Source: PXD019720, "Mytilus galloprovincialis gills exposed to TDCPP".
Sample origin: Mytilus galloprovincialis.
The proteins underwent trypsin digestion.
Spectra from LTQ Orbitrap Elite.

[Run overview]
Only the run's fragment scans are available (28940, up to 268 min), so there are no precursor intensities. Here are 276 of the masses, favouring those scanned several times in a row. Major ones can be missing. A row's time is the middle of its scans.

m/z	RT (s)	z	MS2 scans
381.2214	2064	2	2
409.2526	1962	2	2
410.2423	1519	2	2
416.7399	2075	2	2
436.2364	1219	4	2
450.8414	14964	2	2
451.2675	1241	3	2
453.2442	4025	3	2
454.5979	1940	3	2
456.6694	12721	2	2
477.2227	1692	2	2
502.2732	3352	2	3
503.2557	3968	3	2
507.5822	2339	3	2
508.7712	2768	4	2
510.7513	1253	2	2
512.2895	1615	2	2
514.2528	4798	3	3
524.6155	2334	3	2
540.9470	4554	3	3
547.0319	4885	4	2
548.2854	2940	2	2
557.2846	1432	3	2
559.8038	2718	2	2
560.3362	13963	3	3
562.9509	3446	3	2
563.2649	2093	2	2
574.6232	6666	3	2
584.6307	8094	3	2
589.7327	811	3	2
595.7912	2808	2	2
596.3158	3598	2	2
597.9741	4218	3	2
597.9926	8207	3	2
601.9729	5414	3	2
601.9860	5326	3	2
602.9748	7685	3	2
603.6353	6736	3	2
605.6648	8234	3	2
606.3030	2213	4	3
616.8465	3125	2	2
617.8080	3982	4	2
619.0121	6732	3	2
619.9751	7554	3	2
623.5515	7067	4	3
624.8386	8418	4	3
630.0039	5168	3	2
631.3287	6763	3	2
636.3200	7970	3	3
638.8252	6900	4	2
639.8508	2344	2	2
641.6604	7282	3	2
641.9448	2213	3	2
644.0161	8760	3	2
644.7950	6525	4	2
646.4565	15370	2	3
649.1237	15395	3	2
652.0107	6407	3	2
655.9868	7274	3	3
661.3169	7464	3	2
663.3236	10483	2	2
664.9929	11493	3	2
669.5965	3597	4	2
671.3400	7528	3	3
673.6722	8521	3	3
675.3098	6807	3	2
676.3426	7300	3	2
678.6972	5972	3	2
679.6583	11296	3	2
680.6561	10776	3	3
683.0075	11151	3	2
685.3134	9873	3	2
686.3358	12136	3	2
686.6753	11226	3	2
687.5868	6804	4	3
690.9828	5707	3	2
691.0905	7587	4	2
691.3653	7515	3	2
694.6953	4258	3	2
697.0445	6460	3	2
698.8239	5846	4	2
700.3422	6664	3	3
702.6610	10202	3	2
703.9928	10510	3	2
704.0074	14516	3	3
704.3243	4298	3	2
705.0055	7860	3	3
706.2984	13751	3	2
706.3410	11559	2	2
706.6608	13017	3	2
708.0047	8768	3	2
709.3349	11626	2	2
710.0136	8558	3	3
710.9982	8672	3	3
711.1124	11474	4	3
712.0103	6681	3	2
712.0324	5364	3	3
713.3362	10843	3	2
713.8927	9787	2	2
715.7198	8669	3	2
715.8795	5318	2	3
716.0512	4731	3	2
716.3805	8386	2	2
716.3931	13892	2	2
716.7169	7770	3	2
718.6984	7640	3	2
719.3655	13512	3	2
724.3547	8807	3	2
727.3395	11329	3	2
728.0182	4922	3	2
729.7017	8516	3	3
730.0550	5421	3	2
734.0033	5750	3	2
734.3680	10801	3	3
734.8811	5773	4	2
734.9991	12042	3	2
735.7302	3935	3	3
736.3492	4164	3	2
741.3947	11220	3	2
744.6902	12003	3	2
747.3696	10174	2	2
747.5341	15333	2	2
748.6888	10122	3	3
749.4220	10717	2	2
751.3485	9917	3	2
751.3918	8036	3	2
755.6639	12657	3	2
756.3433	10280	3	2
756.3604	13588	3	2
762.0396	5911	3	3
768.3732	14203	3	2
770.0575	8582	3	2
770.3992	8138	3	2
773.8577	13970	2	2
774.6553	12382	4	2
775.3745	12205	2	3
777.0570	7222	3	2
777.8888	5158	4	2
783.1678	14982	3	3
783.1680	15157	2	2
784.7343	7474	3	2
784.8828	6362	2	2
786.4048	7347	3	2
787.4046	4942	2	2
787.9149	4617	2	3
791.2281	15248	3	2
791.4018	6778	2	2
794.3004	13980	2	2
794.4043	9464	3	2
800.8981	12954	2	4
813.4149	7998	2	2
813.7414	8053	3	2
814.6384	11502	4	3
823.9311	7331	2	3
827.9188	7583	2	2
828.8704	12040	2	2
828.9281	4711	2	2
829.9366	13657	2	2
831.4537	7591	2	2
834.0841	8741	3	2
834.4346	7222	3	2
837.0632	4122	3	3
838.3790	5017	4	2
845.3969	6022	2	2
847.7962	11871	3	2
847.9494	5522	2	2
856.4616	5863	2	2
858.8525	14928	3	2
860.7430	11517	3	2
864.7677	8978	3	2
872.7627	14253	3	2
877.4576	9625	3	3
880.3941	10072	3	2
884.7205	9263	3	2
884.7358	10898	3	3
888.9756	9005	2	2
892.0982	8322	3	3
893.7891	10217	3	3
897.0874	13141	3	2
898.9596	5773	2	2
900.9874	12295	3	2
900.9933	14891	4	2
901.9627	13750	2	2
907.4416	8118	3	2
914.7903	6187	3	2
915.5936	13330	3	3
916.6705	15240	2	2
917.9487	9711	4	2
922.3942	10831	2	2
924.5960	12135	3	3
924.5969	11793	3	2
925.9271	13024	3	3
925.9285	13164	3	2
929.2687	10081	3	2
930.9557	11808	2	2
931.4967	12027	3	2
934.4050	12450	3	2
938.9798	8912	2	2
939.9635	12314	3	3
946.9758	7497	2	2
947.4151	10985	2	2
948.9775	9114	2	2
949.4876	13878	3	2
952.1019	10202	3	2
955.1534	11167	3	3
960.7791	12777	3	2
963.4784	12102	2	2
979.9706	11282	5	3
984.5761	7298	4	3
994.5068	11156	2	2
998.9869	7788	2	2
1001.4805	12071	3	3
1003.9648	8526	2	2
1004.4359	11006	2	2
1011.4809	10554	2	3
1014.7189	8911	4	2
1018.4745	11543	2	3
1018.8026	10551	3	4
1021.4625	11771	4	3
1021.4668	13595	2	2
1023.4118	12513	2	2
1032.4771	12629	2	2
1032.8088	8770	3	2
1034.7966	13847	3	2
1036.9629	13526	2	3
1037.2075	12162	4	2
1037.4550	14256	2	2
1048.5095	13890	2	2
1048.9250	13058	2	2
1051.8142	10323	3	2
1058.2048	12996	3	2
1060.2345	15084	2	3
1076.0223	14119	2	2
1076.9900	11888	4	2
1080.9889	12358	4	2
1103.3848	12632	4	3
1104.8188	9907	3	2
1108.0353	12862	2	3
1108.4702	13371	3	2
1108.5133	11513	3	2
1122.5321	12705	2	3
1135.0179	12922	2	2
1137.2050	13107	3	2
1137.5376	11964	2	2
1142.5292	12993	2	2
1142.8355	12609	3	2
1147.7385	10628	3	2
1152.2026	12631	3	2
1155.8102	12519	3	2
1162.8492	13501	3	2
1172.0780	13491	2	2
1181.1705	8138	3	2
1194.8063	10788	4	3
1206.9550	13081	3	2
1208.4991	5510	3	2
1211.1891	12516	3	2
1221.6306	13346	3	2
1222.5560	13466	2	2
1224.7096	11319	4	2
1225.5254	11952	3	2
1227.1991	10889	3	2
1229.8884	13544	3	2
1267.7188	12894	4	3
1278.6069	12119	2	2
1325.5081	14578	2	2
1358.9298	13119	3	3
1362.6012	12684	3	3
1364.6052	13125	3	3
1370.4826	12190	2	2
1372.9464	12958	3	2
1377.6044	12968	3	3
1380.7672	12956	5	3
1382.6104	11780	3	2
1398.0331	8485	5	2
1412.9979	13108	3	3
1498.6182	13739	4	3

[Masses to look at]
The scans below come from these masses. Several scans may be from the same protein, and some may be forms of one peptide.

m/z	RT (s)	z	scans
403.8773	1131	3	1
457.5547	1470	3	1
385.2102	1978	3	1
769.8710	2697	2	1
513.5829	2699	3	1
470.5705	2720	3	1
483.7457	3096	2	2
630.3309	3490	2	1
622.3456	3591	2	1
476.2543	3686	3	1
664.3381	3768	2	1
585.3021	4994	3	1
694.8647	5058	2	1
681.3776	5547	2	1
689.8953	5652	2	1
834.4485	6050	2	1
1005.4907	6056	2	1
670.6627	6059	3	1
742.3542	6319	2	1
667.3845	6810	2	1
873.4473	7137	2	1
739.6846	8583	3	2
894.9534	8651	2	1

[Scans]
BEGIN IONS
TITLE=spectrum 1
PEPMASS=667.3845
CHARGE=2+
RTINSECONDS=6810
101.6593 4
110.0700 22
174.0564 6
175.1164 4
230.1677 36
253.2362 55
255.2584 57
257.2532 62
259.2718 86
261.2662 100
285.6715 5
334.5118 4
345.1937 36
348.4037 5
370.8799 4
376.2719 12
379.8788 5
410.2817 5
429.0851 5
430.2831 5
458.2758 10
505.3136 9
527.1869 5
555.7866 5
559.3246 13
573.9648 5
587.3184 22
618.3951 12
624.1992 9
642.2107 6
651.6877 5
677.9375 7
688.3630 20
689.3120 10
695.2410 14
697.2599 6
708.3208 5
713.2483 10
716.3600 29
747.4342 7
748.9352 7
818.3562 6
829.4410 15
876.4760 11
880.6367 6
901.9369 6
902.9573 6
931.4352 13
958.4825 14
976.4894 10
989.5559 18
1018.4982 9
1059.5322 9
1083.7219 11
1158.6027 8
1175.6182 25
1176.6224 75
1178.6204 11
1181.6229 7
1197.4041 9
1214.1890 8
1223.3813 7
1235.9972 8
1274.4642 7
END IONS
Fragment annotation: 376.2719 -> y1 +K[+229.1629]; 505.3136 -> y2 +E; 618.3951 -> y3 +L; 747.4342 -> y4 +E; 876.4760 -> y5 +E; 989.5559 -> y6 +L; 345.1937 -> b1 +[+229.1629]-D; 458.2758 -> b2 +L; 587.3184 -> b3 +E; 716.3600 -> b4 +E; 829.4410 -> b5 +L; 958.4825 -> b6 +E; 430.2831 -> a2; 559.3246 -> a3; 688.3630 -> a4; 230.1677 -> cleaved tag
Plausible peptides: {"[+229.1629]-DLEELEK[+229.1629]": 0.95}
From: OTU domain-containing protein (MGAL_10B059313, A0A8B6EVV0)

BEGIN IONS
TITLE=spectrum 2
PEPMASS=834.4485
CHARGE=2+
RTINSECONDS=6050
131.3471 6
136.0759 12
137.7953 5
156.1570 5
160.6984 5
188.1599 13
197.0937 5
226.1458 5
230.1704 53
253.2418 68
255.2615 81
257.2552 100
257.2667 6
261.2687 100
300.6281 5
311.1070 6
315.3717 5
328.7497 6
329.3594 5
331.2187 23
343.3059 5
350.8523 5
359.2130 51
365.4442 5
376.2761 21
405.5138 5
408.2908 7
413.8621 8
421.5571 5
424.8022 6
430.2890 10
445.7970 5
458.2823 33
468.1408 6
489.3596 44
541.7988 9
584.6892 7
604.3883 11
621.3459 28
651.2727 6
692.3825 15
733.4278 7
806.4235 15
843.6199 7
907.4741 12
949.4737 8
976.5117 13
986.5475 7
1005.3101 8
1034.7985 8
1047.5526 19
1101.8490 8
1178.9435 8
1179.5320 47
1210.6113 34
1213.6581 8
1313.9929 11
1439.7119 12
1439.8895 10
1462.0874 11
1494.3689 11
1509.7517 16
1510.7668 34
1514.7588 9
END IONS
Fragment annotation: 376.2761 -> y1 +K[+229.1629]; 489.3596 -> y2 +L; 604.3883 -> y3 +D; 733.4278 -> y4 +E; 976.5117 -> y6 +NE; 1047.5526 -> y7 +A; 1210.6113 -> y8 +Y; 359.2130 -> b1 +[+229.1629]-E; 458.2823 -> b2 +V; 621.3459 -> b3 +Y; 692.3825 -> b4 +A; 806.4235 -> b5 +N; 1179.5320 -> b8 +EED; 331.2187 -> a1; 430.2890 -> a2; 136.0759 -> imm Y; 230.1704 -> cleaved tag
Plausible peptides: {"[+229.1629]-EVYANEEDLK[+229.1629]": 0.99}
From: Microsomal glutathione S-transferase 1 (MGAL_10B030727, A0A8B6GIY6)

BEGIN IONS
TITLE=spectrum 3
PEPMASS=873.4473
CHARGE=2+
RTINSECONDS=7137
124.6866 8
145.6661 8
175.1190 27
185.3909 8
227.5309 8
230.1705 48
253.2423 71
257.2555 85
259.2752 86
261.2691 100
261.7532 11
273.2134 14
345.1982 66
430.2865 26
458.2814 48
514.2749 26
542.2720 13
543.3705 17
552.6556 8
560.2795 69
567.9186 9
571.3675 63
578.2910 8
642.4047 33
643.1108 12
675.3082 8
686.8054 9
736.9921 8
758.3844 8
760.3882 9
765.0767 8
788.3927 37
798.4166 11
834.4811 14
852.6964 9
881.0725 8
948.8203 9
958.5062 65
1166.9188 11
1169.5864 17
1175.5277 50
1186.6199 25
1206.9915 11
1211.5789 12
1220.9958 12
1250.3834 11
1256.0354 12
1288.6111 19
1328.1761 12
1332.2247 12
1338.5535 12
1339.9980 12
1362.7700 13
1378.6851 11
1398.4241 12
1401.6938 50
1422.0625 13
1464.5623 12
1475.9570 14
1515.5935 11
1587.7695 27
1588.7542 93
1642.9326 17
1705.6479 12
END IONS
Fragment annotation: 175.1190 -> y1 +R; 560.2795 -> y5; 675.3082 -> y6 +D; 788.3927 -> y7 +I; 1175.5277 -> y11; 1288.6111 -> y12 +L; 1401.6938 -> y13 +L; 345.1982 -> b1 +[+229.1629]-D; 458.2814 -> b2 +L; 571.3675 -> b3 +L; 642.4047 -> b4 +A; 958.5062 -> b7 +NSD; 1186.6199 -> b9 +ID; 1169.5864 -> b9-NH3; 430.2865 -> a2; 543.3705 -> a3; 230.1705 -> cleaved tag
Plausible peptides: {"[+229.1629]-DLLANSDIDN[+0.9840]GNVR": 0.75}
From: Collagen, type VI, alpha (MGAL_10B022863, A0A8B6H779), if the peptide is right

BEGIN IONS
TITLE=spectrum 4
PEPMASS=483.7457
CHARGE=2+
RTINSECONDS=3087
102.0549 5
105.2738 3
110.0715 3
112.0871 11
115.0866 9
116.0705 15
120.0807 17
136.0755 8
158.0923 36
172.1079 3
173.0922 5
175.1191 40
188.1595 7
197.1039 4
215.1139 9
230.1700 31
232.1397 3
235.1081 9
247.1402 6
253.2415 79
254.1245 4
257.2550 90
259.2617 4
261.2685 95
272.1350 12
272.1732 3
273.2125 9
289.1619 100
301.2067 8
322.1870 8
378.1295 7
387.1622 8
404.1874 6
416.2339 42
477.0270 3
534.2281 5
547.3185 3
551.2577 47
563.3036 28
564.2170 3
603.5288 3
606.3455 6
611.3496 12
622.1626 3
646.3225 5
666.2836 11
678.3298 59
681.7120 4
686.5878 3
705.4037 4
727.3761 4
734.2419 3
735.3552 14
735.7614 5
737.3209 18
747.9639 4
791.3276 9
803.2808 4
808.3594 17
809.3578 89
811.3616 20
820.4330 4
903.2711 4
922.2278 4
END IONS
Fragment annotation: 175.1191 -> y1 +R; 232.1397 -> y2 +G; 289.1619 -> y3 +G; 404.1874 -> y4 +D; 551.2577 -> y5 +F; 666.2836 -> y6 +D; 301.2067 -> b1 +[+229.1629]-A; 416.2339 -> b2 +D; 563.3036 -> b3 +F; 678.3298 -> b4 +D; 735.3552 -> b5 +G; 158.0923 -> y1-NH3; 215.1139 -> y2-NH3; 272.1350 -> y3-NH3; 387.1622 -> y4-NH3; 534.2281 -> y5-NH3; 273.2125 -> a1; 378.1295 -> int. DFD; 112.0871 -> imm R-NH3; 120.0807 -> imm F; 230.1700 -> cleaved tag
Plausible peptides: {"[+229.1629]-ADFDGGR": 0.99}
From: Collagen, type VI, alpha (MGAL_10B022863, A0A8B6H779)

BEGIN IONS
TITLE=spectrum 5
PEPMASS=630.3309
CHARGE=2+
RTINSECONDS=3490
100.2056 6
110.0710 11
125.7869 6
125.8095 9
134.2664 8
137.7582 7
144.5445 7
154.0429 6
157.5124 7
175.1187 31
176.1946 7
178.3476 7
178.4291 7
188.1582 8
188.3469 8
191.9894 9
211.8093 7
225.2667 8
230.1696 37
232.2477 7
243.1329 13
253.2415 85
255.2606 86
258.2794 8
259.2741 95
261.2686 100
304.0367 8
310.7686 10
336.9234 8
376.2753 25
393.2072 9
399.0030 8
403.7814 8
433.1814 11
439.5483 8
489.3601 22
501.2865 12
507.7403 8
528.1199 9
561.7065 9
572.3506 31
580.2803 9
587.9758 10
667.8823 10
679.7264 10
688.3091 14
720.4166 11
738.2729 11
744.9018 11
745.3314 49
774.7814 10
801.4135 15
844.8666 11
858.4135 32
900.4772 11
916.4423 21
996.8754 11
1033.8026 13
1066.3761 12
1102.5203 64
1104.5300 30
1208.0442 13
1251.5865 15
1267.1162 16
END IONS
Fragment annotation: 175.1187 -> y1 +R; 572.3506 -> y5; 801.4135 -> y7 +ND; 916.4423 -> y8 +D; 688.3091 -> b4; 745.3314 -> b5 +G; 858.4135 -> b6 +L; 230.1696 -> cleaved tag
Plausible peptides: {"[+229.1629]-NDNDGLINR": 0.99}
From: Tubby-like protein (MGAL_10B039785, A0A8B6G6E4)

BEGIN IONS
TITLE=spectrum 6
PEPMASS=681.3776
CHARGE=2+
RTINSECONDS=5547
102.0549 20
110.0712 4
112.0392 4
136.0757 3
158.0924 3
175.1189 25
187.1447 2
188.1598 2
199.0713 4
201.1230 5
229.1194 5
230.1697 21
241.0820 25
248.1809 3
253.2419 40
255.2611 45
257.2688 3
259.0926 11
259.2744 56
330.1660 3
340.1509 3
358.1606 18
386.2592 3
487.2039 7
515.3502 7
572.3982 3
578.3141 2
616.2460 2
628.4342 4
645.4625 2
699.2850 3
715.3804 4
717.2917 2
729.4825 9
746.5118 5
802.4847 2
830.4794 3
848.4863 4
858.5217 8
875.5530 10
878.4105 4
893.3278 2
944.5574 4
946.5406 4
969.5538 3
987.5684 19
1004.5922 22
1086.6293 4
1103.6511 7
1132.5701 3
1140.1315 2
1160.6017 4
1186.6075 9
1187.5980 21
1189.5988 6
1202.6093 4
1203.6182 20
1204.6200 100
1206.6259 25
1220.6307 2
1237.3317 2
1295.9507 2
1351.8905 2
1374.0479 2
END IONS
Fragment annotation: 175.1189 -> y1 +R; 645.4625 -> y3 +LK[+229.1629]; 746.5118 -> y4 +T; 875.5530 -> y5 +E; 1004.5922 -> y6 +E; 1103.6511 -> y7 +V; 259.0926 -> b2 +[+42.0106]-SE; 358.1606 -> b3 +V; 487.2039 -> b4 +E; 616.2460 -> b5 +E; 717.2917 -> b6 +T; 158.0924 -> y1-NH3; 515.3502 -> y2-NH3; 628.4342 -> y3-NH3; 729.4825 -> y4-NH3; 858.5217 -> y5-NH3; 987.5684 -> y6-NH3; 1086.6293 -> y7-NH3; 241.0820 -> b2-H2O; 340.1509 -> b3-H2O; 699.2850 -> b6-H2O; 102.0549 -> a1; 330.1660 -> a3; 572.3982 -> int. TLK[+229.1629]; 230.1697 -> cleaved tag
Plausible peptides: {"[+42.0106]-SEVEETLK[+229.1629]R": 0.99}
From: Dynein light chain roadblock (MGAL_10B074721, A0A8B6BRC4)

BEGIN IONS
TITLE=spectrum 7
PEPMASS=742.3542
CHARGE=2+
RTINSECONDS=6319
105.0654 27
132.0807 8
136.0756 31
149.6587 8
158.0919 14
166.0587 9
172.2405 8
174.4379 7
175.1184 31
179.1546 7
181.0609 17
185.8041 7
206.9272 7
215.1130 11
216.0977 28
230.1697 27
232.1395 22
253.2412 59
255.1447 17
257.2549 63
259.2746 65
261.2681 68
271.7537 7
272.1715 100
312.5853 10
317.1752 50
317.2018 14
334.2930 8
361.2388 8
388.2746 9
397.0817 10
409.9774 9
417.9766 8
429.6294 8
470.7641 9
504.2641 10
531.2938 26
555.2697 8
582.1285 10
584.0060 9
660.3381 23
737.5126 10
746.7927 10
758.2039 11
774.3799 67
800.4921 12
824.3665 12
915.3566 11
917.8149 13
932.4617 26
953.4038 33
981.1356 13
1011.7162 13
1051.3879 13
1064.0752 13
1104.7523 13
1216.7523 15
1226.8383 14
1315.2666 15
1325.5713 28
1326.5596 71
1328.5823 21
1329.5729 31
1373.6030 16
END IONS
Fragment annotation: 175.1184 -> y1 +R; 232.1395 -> y2 +G; 824.3665 -> y6; 953.4038 -> y7 +E; 317.2018 -> b1 +[+229.1629]-S; 531.2938 -> b3 +VD; 660.3381 -> b4 +E; 774.3799 -> b5 +N; 158.0919 -> y1-NH3; 215.1130 -> y2-NH3; 388.2746 -> a2; 136.0756 -> imm Y; 230.1697 -> cleaved tag
Plausible peptides: {"[+229.1629]-SVDENWYEGR": 0.99}
From: Sorbin and SH3 domain containing 1 (MGAL_10B011021, A0A8B6EZ96)

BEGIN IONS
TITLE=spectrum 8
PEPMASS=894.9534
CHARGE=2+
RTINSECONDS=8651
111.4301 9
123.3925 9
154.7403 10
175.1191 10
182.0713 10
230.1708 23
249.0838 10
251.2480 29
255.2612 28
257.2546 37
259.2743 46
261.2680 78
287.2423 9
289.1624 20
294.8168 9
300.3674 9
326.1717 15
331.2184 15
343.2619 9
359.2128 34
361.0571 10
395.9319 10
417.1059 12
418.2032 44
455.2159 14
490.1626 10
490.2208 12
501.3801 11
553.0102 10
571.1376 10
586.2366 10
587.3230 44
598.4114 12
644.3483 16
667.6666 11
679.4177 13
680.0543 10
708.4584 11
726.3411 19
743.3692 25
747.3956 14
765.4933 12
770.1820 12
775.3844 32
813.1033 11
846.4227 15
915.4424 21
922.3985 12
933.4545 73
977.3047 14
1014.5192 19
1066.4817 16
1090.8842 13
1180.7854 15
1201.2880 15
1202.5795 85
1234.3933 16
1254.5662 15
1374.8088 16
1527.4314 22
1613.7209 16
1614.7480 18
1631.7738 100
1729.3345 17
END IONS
Fragment annotation: 175.1191 -> y1 +R; 289.1624 -> y2 +N; 418.2032 -> y3 +E; 743.3692 -> y6 +PID; 1014.5192 -> y9 +ASL; 1202.5795 -> y11 +GM; 359.2128 -> b1 +[+229.1629]-E; 587.3230 -> b3 +LD; 644.3483 -> b4 +G; 775.3844 -> b5 +M; 846.4227 -> b6 +A; 933.4545 -> b7 +S; 726.3411 -> y6-NH3; 915.4424 -> b7-H2O; 331.2184 -> a1; 747.3956 -> a5; 326.1717 -> int. PID; 455.2159 -> int. PIDE; 230.1708 -> cleaved tag
Plausible peptides: {"[+229.1629]-ELDGMASLPIDENR": 0.99}
From: Collagen, type VI, alpha (MGAL_10B022863, A0A8B6H779)

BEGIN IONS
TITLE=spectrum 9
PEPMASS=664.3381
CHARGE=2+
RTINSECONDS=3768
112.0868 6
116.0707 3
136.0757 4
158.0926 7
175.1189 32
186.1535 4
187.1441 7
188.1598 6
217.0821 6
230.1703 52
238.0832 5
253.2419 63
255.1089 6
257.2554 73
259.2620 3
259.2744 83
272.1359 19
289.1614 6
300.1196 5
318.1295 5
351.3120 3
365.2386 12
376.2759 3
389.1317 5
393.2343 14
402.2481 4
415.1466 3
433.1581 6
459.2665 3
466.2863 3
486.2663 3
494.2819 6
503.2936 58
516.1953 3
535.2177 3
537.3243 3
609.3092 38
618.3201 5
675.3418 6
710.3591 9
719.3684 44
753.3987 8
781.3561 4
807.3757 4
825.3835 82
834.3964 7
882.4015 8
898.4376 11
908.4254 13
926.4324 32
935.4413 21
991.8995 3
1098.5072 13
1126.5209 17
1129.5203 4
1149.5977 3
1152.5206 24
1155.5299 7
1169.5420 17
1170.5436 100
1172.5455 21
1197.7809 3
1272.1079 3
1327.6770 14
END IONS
Fragment annotation: 175.1189 -> y1 +R; 289.1614 -> y2 +N; 402.2481 -> y3 +I; 503.2936 -> y4 +T; 618.3201 -> y5 +D; 719.3684 -> y6 +T; 834.3964 -> y7 +D; 935.4413 -> y8 +T; 393.2343 -> b1 +[+229.1629]-Y; 494.2819 -> b2 +T; 609.3092 -> b3 +D; 710.3591 -> b4 +T; 825.3835 -> b5 +D; 926.4324 -> b6 +T; 158.0926 -> y1-NH3; 272.1359 -> y2-NH3; 486.2663 -> y4-NH3; 807.3757 -> b5-H2O; 908.4254 -> b6-H2O; 365.2386 -> a1; 466.2863 -> a2; 898.4376 -> a6; 1327.6770 -> prec; 217.0821 -> int. TD; 300.1196 -> int. TDT-H2O; 318.1295 -> int. TDT; 433.1581 -> int. TDTD; 112.0868 -> imm R-NH3; 136.0757 -> imm Y; 230.1703 -> cleaved tag
Plausible peptides: {"[+229.1629]-YTDTDTINR": 0.99}
From: Collagen, type VI, alpha (MGAL_10B022863, A0A8B6H779)

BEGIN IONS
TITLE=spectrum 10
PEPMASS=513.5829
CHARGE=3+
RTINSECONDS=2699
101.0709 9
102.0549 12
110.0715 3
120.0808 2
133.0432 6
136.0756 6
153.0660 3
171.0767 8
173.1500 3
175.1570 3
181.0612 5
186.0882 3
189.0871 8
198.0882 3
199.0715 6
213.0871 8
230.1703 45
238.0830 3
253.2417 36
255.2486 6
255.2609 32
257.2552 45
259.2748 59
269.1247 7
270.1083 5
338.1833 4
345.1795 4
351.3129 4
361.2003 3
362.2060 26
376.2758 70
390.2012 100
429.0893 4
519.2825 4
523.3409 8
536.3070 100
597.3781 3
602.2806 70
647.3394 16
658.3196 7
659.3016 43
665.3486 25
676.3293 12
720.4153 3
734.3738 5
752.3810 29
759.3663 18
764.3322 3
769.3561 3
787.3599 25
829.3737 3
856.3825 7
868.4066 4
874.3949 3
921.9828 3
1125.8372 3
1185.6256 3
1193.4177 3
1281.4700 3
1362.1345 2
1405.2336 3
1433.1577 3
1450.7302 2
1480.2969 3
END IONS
Fragment annotation: 376.2758 -> y1 +K[+229.1629]; 536.3070 -> y2 +C[+57.0215]; 665.3486 -> y3 +E; 752.3810 -> y4 +S; 390.2012 -> b1 +[+229.1629]-C[+57.0215]; 602.2806 -> b3 +PD; 659.3016 -> b4 +G; 787.3599 -> b5 +Q; 874.3949 -> b6 +S; 519.2825 -> y2-NH3; 647.3394 -> y3-H2O; 734.3738 -> y4-H2O; 769.3561 -> b5-H2O; 856.3825 -> b6-H2O; 362.2060 -> a1; 759.3663 -> a5; 186.0882 -> int. GQ; 213.0871 -> int. PD; 270.1083 -> int. PDG; 101.0709 -> imm Q; 102.0549 -> imm E; 133.0432 -> imm C(cam); 230.1703 -> cleaved tag
Plausible peptides: {"[+229.1629]-C[+57.0215]PDGQSEC[+57.0215]K[+229.1629]": 0.99}
From: Granulins domain-containing protein (MGAL_10B073416, A0A8B6EV71)

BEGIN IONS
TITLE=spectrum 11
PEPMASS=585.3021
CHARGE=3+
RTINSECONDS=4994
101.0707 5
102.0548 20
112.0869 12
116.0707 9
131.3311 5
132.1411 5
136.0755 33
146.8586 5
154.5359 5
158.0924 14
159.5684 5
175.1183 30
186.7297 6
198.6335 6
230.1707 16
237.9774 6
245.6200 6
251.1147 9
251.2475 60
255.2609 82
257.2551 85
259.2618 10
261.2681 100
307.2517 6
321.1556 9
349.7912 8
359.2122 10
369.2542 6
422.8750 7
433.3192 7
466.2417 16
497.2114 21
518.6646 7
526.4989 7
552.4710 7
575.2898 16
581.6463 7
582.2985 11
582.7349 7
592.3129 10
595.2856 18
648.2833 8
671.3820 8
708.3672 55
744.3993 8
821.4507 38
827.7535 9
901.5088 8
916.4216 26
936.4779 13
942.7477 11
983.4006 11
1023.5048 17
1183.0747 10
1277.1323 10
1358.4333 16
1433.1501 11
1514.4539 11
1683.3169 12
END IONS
Fragment annotation: 175.1183 -> y1 +R; 466.2417 -> y3 +QY; 595.2856 -> y4 +E; 708.3672 -> y5 +L; 821.4507 -> y6 +L; 936.4779 -> y7 +D; 1023.5048 -> y8 +S; 359.2122 -> b1 +[+229.1629]-E; 575.2898 -> b3 +SE; 158.0924 -> y1-NH3; 321.1556 -> y2-NH3; 916.4216 -> b6-NH3; 101.0707 -> imm Q; 102.0548 -> imm E; 112.0869 -> imm R-NH3; 136.0755 -> imm Y; 230.1707 -> cleaved tag
Plausible peptides: {"[+229.1629]-ESERSDLLEQYR": 0.99}
From: Fused (MGAL_10B022898, A0A8B6E5F5)

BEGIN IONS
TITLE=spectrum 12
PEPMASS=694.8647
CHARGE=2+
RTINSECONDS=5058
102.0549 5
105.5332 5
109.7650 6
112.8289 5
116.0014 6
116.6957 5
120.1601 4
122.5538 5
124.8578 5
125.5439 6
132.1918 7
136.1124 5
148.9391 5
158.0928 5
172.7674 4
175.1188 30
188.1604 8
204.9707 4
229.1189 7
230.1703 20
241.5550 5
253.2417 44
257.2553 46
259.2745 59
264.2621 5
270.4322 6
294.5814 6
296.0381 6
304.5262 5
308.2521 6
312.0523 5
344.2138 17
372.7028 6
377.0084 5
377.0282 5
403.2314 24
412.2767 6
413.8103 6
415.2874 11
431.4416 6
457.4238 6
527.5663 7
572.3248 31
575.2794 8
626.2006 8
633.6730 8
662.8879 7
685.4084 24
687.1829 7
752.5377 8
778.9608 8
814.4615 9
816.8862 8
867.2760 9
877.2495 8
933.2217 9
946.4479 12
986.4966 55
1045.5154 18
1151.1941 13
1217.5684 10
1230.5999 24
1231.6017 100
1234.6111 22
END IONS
Fragment annotation: 175.1188 -> y1 +R; 403.2314 -> y3 +VE; 575.2794 -> y5 +GD; 946.4479 -> y8 +ELE; 1045.5154 -> y9 +V; 344.2138 -> b1 +[+229.1629]-N; 572.3248 -> b3 +VE; 685.4084 -> b4 +L; 986.4966 -> b7 +EGD; 158.0928 -> y1-NH3; 415.2874 -> a2; 102.0549 -> imm E; 230.1703 -> cleaved tag
Plausible peptides: {"[+229.1629]-NVELEGDVER": 0.99}
From: Fused (MGAL_10B022898, A0A8B6E5F5)

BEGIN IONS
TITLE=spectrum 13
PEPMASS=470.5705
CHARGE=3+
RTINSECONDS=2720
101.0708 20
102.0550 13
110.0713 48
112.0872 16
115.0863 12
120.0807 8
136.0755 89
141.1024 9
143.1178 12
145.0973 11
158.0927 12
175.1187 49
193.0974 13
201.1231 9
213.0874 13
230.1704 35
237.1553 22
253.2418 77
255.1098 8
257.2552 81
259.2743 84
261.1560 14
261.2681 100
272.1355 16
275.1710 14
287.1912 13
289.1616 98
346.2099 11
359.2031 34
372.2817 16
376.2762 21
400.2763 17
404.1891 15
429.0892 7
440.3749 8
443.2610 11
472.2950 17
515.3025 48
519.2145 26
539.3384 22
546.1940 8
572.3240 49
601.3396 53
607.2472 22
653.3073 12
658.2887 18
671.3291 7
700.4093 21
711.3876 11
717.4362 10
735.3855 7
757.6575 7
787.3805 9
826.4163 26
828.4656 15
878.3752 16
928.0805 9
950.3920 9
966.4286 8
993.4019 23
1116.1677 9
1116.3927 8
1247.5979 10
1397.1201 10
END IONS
Fragment annotation: 175.1187 -> y1 +R; 289.1616 -> y2 +N; 404.1891 -> y3 +D; 519.2145 -> y4 +D; 287.1912 -> b1 +[+229.1629]-G; 400.2763 -> b2 +I; 515.3025 -> b3 +D; 572.3240 -> b4 +G; 735.3855 -> b5 +Y; 158.0927 -> y1-NH3; 272.1355 -> y2-NH3; 658.2887 -> y5-NH3; 878.3752 -> y7-NH3; 993.4019 -> y8-NH3; 372.2817 -> a2; 112.0872 -> imm R-NH3; 136.0755 -> imm Y; 230.1704 -> cleaved tag
Plausible peptides: {"[+229.1629]-GIDGYRDDNR": 0.99}
From: Major facilitator superfamily (MFS) profile domain-containing protein (MGAL_10B029002, A0A8B6G4L0)

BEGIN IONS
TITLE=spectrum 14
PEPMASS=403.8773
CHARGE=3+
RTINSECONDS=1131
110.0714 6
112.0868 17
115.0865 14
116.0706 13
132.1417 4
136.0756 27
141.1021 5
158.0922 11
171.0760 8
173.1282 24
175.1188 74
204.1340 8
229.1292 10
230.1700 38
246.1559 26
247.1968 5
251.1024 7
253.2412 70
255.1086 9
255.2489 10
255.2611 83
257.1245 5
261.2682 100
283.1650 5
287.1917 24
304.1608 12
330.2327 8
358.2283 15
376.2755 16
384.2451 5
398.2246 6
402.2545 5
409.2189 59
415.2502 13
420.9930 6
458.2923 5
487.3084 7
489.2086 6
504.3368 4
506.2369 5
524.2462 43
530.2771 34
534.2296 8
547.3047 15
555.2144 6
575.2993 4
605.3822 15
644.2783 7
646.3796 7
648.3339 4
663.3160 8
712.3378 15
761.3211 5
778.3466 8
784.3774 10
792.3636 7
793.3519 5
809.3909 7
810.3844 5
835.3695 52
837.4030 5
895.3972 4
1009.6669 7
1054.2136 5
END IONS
Fragment annotation: 175.1188 -> y1 +R; 246.1559 -> y2 +A; 409.2189 -> y3 +Y; 524.2462 -> y4 +D; 358.2283 -> b1 +[+229.1629]-Q; 415.2502 -> b2 +G; 530.2771 -> b3 +D; 158.0922 -> y1-NH3; 229.1292 -> y2-NH3; 506.2369 -> y4-H2O; 663.3160 -> y5-NH3; 778.3466 -> y6-NH3; 835.3695 -> y7-NH3; 398.2246 -> b2-NH3; 784.3774 -> b5-NH3; 330.2327 -> a1; 112.0868 -> imm R-NH3; 136.0756 -> imm Y; 230.1700 -> cleaved tag
Plausible peptides: {"[+229.1629]-QGDRDYAR": 0.99}
From: Collagen, type VI, alpha (MGAL_10B022863, A0A8B6H779)

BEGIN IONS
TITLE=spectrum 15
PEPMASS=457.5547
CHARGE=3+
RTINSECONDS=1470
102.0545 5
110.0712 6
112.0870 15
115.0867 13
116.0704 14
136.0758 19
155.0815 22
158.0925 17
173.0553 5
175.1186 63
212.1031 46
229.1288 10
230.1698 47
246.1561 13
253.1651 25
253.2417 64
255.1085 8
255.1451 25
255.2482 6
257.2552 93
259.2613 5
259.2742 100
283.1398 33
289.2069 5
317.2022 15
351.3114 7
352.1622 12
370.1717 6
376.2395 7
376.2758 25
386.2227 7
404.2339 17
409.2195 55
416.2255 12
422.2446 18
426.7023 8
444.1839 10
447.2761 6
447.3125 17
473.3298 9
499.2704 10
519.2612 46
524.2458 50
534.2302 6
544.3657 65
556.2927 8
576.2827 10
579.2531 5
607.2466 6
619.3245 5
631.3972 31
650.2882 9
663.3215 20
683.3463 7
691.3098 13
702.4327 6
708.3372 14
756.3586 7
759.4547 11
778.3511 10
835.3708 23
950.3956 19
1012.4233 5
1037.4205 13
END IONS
Fragment annotation: 175.1186 -> y1 +R; 246.1561 -> y2 +A; 409.2195 -> y3 +Y; 524.2458 -> y4 +D; 426.7023 -> y7²⁺ +GDR; 317.2022 -> b1 +[+229.1629]-S; 404.2339 -> b2 +S; 519.2612 -> b3 +N[+0.9840]; 576.2827 -> b4 +G; 691.3098 -> b5 +D; 158.0925 -> y1-NH3; 229.1288 -> y2-NH3; 663.3215 -> y5-NH3; 778.3511 -> y6-NH3; 835.3708 -> y7-NH3; 950.3956 -> y8-NH3; 1037.4205 -> y9-NH3; 386.2227 -> b2-H2O; 289.2069 -> a1; 376.2395 -> a2; 444.1839 -> int. N[+0.9840]GDR; 112.0870 -> imm R-NH3; 136.0758 -> imm Y; 230.1698 -> cleaved tag
Plausible peptides: {"[+229.1629]-SSN[+0.9840]GDRDYAR": 0.99}
From: Collagen, type VI, alpha (MGAL_10B022863, A0A8B6H779)

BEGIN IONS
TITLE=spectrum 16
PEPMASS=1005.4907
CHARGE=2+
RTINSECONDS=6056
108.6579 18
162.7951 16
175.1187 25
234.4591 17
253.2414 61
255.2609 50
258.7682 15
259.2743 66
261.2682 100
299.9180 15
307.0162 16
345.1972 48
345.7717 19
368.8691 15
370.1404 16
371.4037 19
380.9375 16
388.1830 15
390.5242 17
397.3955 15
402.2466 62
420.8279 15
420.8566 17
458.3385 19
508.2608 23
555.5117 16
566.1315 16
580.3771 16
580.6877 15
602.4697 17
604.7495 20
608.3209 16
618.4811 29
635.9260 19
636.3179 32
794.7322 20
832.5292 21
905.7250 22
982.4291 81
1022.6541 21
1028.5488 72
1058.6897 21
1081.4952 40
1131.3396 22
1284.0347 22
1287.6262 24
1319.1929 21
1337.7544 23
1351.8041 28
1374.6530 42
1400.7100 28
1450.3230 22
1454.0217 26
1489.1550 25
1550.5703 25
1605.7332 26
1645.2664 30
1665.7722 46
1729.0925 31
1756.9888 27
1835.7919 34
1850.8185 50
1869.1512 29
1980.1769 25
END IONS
Fragment annotation: 175.1187 -> y1 +R; 402.2466 -> y3 +QV; 1028.5488 -> y9; 1287.6262 -> y12 +SGD; 1374.6530 -> y13 +S; 1665.7722 -> y15 +YQ; 345.1972 -> b1 +[+229.1629]-D; 508.2608 -> b2 +Y; 636.3179 -> b3 +Q; 982.4291 -> b7; 1081.4952 -> b8 +V; 608.3209 -> a3
Plausible peptides: {"[+229.1629]-DYQSSGDVQNAVDQVR": 0.99}
From: Collagen, type VI, alpha (MGAL_10B022863, A0A8B6H779)

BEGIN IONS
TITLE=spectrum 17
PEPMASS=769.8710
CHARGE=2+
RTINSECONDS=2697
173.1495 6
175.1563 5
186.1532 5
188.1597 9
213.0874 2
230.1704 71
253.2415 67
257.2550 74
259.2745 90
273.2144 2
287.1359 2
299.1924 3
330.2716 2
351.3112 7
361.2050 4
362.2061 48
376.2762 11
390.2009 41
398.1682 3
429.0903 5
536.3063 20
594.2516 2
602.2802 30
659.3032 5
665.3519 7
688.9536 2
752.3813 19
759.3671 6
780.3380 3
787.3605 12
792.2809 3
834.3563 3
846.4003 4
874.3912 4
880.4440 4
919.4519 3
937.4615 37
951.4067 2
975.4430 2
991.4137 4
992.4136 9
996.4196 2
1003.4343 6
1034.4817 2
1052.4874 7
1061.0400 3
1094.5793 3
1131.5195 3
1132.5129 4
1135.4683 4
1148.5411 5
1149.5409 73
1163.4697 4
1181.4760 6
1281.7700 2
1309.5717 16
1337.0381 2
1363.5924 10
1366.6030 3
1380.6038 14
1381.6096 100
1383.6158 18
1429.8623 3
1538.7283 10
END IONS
Same neutral mass as scan 10, at another charge and at about the same time. Shared peaks include scan 10's b3, b4, b5, b6, y1, y2, y3 and y4.
Fragment annotation: 376.2762 -> y1 +K[+229.1629]; 536.3063 -> y2 +C[+57.0215]; 665.3519 -> y3 +E; 752.3813 -> y4 +S; 880.4440 -> y5 +Q; 937.4615 -> y6 +G; 1052.4874 -> y7 +D; 1149.5409 -> y8 +P; 390.2009 -> b1 +[+229.1629]-C[+57.0215]; 602.2802 -> b3 +PD; 659.3032 -> b4 +G; 787.3605 -> b5 +Q; 874.3912 -> b6 +S; 1003.4343 -> b7 +E; 1163.4697 -> b8 +C[+57.0215]; 919.4519 -> y6-H2O; 1034.4817 -> y7-H2O; 1132.5129 -> y8-NH3; 362.2061 -> a1; 759.3671 -> a5; 846.4003 -> a6; 975.4430 -> a7; 1135.4683 -> a8; 1538.7283 -> prec; 398.1682 -> int. PDGQ; 230.1704 -> cleaved tag
Plausible peptides: {"[+229.1629]-C[+57.0215]PDGQSEC[+57.0215]K[+229.1629]": 0.99}
From: Granulins domain-containing protein (MGAL_10B073416, A0A8B6EV71)

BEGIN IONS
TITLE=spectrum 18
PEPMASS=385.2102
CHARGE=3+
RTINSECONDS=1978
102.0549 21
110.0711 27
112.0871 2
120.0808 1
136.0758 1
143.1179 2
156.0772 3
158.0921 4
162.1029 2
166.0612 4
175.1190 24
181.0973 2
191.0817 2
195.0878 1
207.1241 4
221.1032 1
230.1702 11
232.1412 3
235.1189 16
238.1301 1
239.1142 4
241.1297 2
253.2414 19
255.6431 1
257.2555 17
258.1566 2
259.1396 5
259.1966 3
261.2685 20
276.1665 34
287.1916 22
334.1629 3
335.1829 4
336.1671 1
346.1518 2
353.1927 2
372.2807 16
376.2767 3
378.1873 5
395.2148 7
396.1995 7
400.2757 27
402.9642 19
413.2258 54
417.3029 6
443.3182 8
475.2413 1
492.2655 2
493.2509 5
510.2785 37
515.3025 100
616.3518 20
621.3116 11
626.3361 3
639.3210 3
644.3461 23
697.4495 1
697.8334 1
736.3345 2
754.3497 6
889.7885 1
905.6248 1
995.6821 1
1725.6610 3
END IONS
Fragment annotation: 175.1190 -> y1 +R; 276.1665 -> y2 +T; 413.2258 -> y3 +H; 510.2785 -> y4 +P; 255.6431 -> y4²⁺; 639.3210 -> y5 +E; 754.3497 -> y6 +D; 287.1916 -> b1 +[+229.1629]-G; 400.2757 -> b2 +L; 515.3025 -> b3 +D; 644.3461 -> b4 +E; 158.0921 -> y1-NH3; 258.1566 -> y2-H2O; 259.1396 -> y2-NH3; 395.2148 -> y3-H2O; 396.1995 -> y3-NH3; 492.2655 -> y4-H2O; 493.2509 -> y4-NH3; 621.3116 -> y5-H2O; 736.3345 -> y6-H2O; 626.3361 -> b4-H2O; 259.1966 -> a1; 372.2807 -> a2; 616.3518 -> a4; 207.1241 -> int. PH-CO; 221.1032 -> int. HT-H2O; 235.1189 -> int. PH; 239.1142 -> int. HT; 336.1671 -> int. PHT; 102.0549 -> imm E; 110.0711 -> imm H; 112.0871 -> imm R-NH3; 230.1702 -> cleaved tag
Plausible peptides: {"[+229.1629]-GLDEPHTR": 0.99}
From: Ig-like domain-containing protein (MGAL_10B006191, A0A8B6BVF8)

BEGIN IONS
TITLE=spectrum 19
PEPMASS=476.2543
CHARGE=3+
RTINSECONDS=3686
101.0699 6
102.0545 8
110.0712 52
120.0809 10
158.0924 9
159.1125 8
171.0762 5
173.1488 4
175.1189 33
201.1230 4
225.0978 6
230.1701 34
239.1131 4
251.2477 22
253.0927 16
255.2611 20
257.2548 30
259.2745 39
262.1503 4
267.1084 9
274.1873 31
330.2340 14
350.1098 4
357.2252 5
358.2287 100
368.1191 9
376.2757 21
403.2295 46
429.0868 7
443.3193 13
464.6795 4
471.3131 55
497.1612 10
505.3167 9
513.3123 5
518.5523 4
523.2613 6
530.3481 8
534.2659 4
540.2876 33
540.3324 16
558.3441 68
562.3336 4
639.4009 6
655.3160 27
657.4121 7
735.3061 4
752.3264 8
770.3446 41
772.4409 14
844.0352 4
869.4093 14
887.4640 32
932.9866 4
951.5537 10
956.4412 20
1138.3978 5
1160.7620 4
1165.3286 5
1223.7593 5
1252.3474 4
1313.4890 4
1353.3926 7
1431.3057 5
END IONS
Fragment annotation: 175.1189 -> y1 +R; 274.1873 -> y2 +V; 403.2295 -> y3 +E; 540.2876 -> y4 +H; 655.3160 -> y5 +D; 770.3446 -> y6 +D; 869.4093 -> y7 +V; 956.4412 -> y8 +S; 358.2287 -> b1 +[+229.1629]-Q; 471.3131 -> b2 +L; 558.3441 -> b3 +S; 657.4121 -> b4 +V; 772.4409 -> b5 +D; 887.4640 -> b6 +D; 158.0924 -> y1-NH3; 523.2613 -> y4-NH3; 752.3264 -> y6-H2O; 540.3324 -> b3-H2O; 639.4009 -> b4-H2O; 330.2340 -> a1; 443.3193 -> a2; 530.3481 -> a3; 201.1230 -> int. LS; 225.0978 -> int. DH-CO; 239.1131 -> int. HE-CO; 253.0927 -> int. DH; 267.1084 -> int. HE; 368.1191 -> int. DDH; 497.1612 -> int. DDHE; 101.0699 -> imm Q; 102.0545 -> imm E; 110.0712 -> imm H; 230.1701 -> cleaved tag
Plausible peptides: {"[+229.1629]-QLSVDDHEVR": 0.99}
From: Collagen, type VI, alpha (MGAL_10B022863, A0A8B6H779)

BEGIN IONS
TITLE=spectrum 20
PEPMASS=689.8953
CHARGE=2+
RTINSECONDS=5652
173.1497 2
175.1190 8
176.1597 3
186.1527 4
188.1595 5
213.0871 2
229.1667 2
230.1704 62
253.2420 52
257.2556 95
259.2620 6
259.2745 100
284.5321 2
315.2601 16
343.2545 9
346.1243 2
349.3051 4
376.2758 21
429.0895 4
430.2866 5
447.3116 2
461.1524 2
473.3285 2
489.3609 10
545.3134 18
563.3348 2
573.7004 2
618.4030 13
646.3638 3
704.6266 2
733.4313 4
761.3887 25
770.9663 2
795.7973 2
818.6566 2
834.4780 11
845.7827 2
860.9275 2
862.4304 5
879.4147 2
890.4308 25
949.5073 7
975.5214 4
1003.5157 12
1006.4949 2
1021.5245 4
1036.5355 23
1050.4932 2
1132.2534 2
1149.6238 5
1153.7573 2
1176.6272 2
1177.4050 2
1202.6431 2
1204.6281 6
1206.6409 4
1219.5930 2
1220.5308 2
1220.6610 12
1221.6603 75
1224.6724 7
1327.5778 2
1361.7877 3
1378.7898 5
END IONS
Fragment annotation: 376.2758 -> y1 +K[+229.1629]; 489.3609 -> y2 +I; 618.4030 -> y3 +E; 733.4313 -> y4 +D; 834.4780 -> y5 +T; 949.5073 -> y6 +D; 1036.5355 -> y7 +S; 343.2545 -> b1 +[+229.1629]-I; 430.2866 -> b2 +S; 545.3134 -> b3 +D; 646.3638 -> b4 +T; 761.3887 -> b5 +D; 890.4308 -> b6 +E; 1003.5157 -> b7 +I; 315.2601 -> a1; 862.4304 -> a6; 975.5214 -> a7; 1378.7898 -> prec; 346.1243 -> int. TDE; 461.1524 -> int. DTDE; 230.1704 -> cleaved tag
Plausible peptides: {"[+229.1629]-ISDTDEIK[+229.1629]": 0.99}
From: Collagen, type VI, alpha (MGAL_10B022863, A0A8B6H779)

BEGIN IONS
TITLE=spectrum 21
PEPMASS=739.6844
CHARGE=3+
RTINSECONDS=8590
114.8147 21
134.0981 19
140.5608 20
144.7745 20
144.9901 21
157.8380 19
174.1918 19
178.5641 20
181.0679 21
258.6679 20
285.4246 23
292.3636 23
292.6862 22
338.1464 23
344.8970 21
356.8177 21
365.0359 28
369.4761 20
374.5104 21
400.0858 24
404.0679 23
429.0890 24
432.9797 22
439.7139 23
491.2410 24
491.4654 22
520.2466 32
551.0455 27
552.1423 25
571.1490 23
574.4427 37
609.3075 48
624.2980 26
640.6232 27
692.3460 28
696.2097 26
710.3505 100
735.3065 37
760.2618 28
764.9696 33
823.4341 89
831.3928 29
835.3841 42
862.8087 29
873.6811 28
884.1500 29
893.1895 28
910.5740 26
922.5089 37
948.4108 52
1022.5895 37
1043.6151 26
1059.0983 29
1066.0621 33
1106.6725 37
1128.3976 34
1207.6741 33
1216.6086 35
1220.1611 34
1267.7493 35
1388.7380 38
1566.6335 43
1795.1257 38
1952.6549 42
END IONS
Fragment annotation: 491.2410 -> y4; 735.3065 -> y6 +ED; 948.4108 -> y8 +NV; 609.3075 -> b3 +[+229.1629]-YSE; 710.3505 -> b4 +T; 823.4341 -> b5 +L; 922.5089 -> b6 +V; 692.3460 -> b4-H2O
Plausible peptides: {"[+229.1629]-YSETLVSEMNVEDC[+57.0215]GVR": 0.90}
From: Collagen, type VI, alpha (MGAL_10B022863, A0A8B6H779)

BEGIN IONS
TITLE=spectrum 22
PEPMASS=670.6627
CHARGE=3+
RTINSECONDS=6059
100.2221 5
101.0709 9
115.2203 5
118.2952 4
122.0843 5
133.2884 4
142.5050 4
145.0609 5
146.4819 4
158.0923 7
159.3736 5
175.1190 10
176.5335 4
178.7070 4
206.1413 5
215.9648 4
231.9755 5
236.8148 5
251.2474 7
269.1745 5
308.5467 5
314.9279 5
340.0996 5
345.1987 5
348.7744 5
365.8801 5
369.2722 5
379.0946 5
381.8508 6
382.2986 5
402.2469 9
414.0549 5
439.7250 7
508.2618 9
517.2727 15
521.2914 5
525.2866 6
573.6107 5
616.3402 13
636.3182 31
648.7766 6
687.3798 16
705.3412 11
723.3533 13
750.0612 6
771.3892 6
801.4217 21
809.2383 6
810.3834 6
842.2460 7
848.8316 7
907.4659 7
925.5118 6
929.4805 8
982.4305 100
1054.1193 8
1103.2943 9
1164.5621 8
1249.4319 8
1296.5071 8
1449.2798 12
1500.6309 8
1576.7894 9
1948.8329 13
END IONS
The same neutral mass as scan 16, in a different charge state and at about the same time. Shared peaks include scan 16's b1, b2, b3, b7, y1 and y3.
Fragment annotation: 175.1190 -> y1 +R; 402.2469 -> y3 +QV; 517.2727 -> y4 +D; 616.3402 -> y5 +V; 687.3798 -> y6 +A; 801.4217 -> y7 +N; 929.4805 -> y8 +Q; 345.1987 -> b1 +[+229.1629]-D; 508.2618 -> b2 +Y; 636.3182 -> b3 +Q; 723.3533 -> b4 +S; 810.3834 -> b5 +S; 982.4305 -> b7 +GD; 158.0923 -> y1-NH3; 705.3412 -> b4-H2O; 145.0609 -> int. SG; 101.0709 -> imm Q
Plausible peptides: {"[+229.1629]-DYQSSGDVQNAVDQVR": 0.99}
From: Collagen, type VI, alpha (MGAL_10B022863, A0A8B6H779)

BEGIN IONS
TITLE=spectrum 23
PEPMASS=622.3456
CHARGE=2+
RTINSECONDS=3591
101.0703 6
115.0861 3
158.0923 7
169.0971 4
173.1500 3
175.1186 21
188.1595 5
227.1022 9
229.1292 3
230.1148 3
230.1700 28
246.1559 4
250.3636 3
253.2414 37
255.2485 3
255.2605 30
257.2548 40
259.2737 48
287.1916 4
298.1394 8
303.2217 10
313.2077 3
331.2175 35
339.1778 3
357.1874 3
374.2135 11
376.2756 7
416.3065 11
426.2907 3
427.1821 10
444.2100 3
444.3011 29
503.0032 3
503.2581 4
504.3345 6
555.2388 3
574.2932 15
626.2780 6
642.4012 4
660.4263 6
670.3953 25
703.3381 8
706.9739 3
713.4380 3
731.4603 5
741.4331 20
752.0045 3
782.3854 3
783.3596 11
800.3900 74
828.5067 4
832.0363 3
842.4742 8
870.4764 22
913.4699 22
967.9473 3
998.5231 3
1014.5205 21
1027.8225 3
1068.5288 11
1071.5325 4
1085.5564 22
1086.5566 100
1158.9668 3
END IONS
Fragment annotation: 175.1186 -> y1 +R; 246.1559 -> y2 +A; 374.2135 -> y3 +Q; 503.2581 -> y4 +E; 574.2932 -> y5 +A; 703.3381 -> y6 +E; 800.3900 -> y7 +P; 913.4699 -> y8 +I; 331.2175 -> b1 +[+229.1629]-T; 444.3011 -> b2 +I; 670.3953 -> b4 +PE; 741.4331 -> b5 +A; 870.4764 -> b6 +E; 158.0923 -> y1-NH3; 229.1292 -> y2-NH3; 357.1874 -> y3-NH3; 782.3854 -> y7-H2O; 783.3596 -> y7-NH3; 426.2907 -> b2-H2O; 303.2217 -> a1; 416.3065 -> a2; 642.4012 -> a4; 713.4380 -> a5; 227.1022 -> int. PE; 298.1394 -> int. PEA; 427.1821 -> int. PEAE; 555.2388 -> int. PEAEQ; 626.2780 -> int. PEAEQA; 101.0703 -> imm Q; 230.1700 -> cleaved tag
Plausible peptides: {"[+229.1629]-TIPEAEQAR": 0.99}
From: Collagen, type VI, alpha (MGAL_10B022863, A0A8B6H779)

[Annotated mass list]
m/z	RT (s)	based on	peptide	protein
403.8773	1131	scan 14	[+229.1629]-QGDRDYAR	Collagen, type VI, alpha (A0A8B6H779)
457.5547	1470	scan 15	[+229.1629]-SSN[+0.9840]GDRDYAR	Collagen, type VI, alpha (A0A8B6H779)
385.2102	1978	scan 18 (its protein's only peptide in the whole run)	[+229.1629]-GLDEPHTR	Ig-like domain-containing protein (A0A8B6BVF8) (rests on one peptide)
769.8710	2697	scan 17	[+229.1629]-C[+57.0215]PDGQSEC[+57.0215]K[+229.1629]	Granulins domain-containing protein (A0A8B6EV71)
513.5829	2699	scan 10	[+229.1629]-C[+57.0215]PDGQSEC[+57.0215]K[+229.1629]	Granulins domain-containing protein (A0A8B6EV71)
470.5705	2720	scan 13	[+229.1629]-GIDGYRDDNR	Major facilitator superfamily (MFS) profile domain-containing protein (A0A8B6G4L0)
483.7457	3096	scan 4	[+229.1629]-ADFDGGR	Collagen, type VI, alpha (A0A8B6H779)
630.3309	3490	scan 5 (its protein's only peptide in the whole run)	[+229.1629]-NDNDGLINR	Tubby-like protein (A0A8B6G6E4) (rests on one peptide)
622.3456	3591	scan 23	[+229.1629]-TIPEAEQAR	Collagen, type VI, alpha (A0A8B6H779)
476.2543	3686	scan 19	[+229.1629]-QLSVDDHEVR	Collagen, type VI, alpha (A0A8B6H779)
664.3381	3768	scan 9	[+229.1629]-YTDTDTINR	Collagen, type VI, alpha (A0A8B6H779)
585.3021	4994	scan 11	[+229.1629]-ESERSDLLEQYR	Fused (A0A8B6E5F5)
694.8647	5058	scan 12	[+229.1629]-NVELEGDVER	Fused (A0A8B6E5F5)
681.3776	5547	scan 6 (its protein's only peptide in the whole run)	[+42.0106]-SEVEETLK[+229.1629]R	Dynein light chain roadblock (A0A8B6BRC4) (rests on one peptide)
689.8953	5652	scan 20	[+229.1629]-ISDTDEIK[+229.1629]	Collagen, type VI, alpha (A0A8B6H779)
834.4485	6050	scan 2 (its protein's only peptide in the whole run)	[+229.1629]-EVYANEEDLK[+229.1629]	Microsomal glutathione S-transferase 1 (A0A8B6GIY6) (rests on one peptide)
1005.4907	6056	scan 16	[+229.1629]-DYQSSGDVQNAVDQVR	Collagen, type VI, alpha (A0A8B6H779)
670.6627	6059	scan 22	[+229.1629]-DYQSSGDVQNAVDQVR	Collagen, type VI, alpha (A0A8B6H779)
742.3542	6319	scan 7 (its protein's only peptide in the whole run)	[+229.1629]-SVDENWYEGR	Sorbin and SH3 domain containing 1 (A0A8B6EZ96) (rests on one peptide)
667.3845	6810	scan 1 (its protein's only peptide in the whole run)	[+229.1629]-DLEELEK[+229.1629]	OTU domain-containing protein (A0A8B6EVV0) (rests on one peptide)
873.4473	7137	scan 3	[+229.1629]-DLLANSDIDN[+0.9840]GNVR (uncertain)	Collagen, type VI, alpha (A0A8B6H779), if the peptide is right
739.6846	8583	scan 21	[+229.1629]-YSETLVSEMNVEDC[+57.0215]GVR	Collagen, type VI, alpha (A0A8B6H779)
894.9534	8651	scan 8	[+229.1629]-ELDGMASLPIDENR	Collagen, type VI, alpha (A0A8B6H779)

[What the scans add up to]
- Scans 4, 8, 9, 14, 15, 16, 19, 20, 21, 22 and 23: 10 peptides of Collagen, type VI, alpha (MGAL_10B022863, A0A8B6H779). These scans cover residues 1673-1679, 2022-2035, 2748-2763, 2787-2794, 3222-3230, 5168-5177, 5232-5241, 5611-5627, 5646-5654 and 6401-6408 of its 6443 residues. Scan 3 may belong here too.
- Scans 11 and 12: 2 peptides of Fused (MGAL_10B022898, A0A8B6E5F5). These scans cover residues 936-947 and 1149-1158 of its 1267 residues.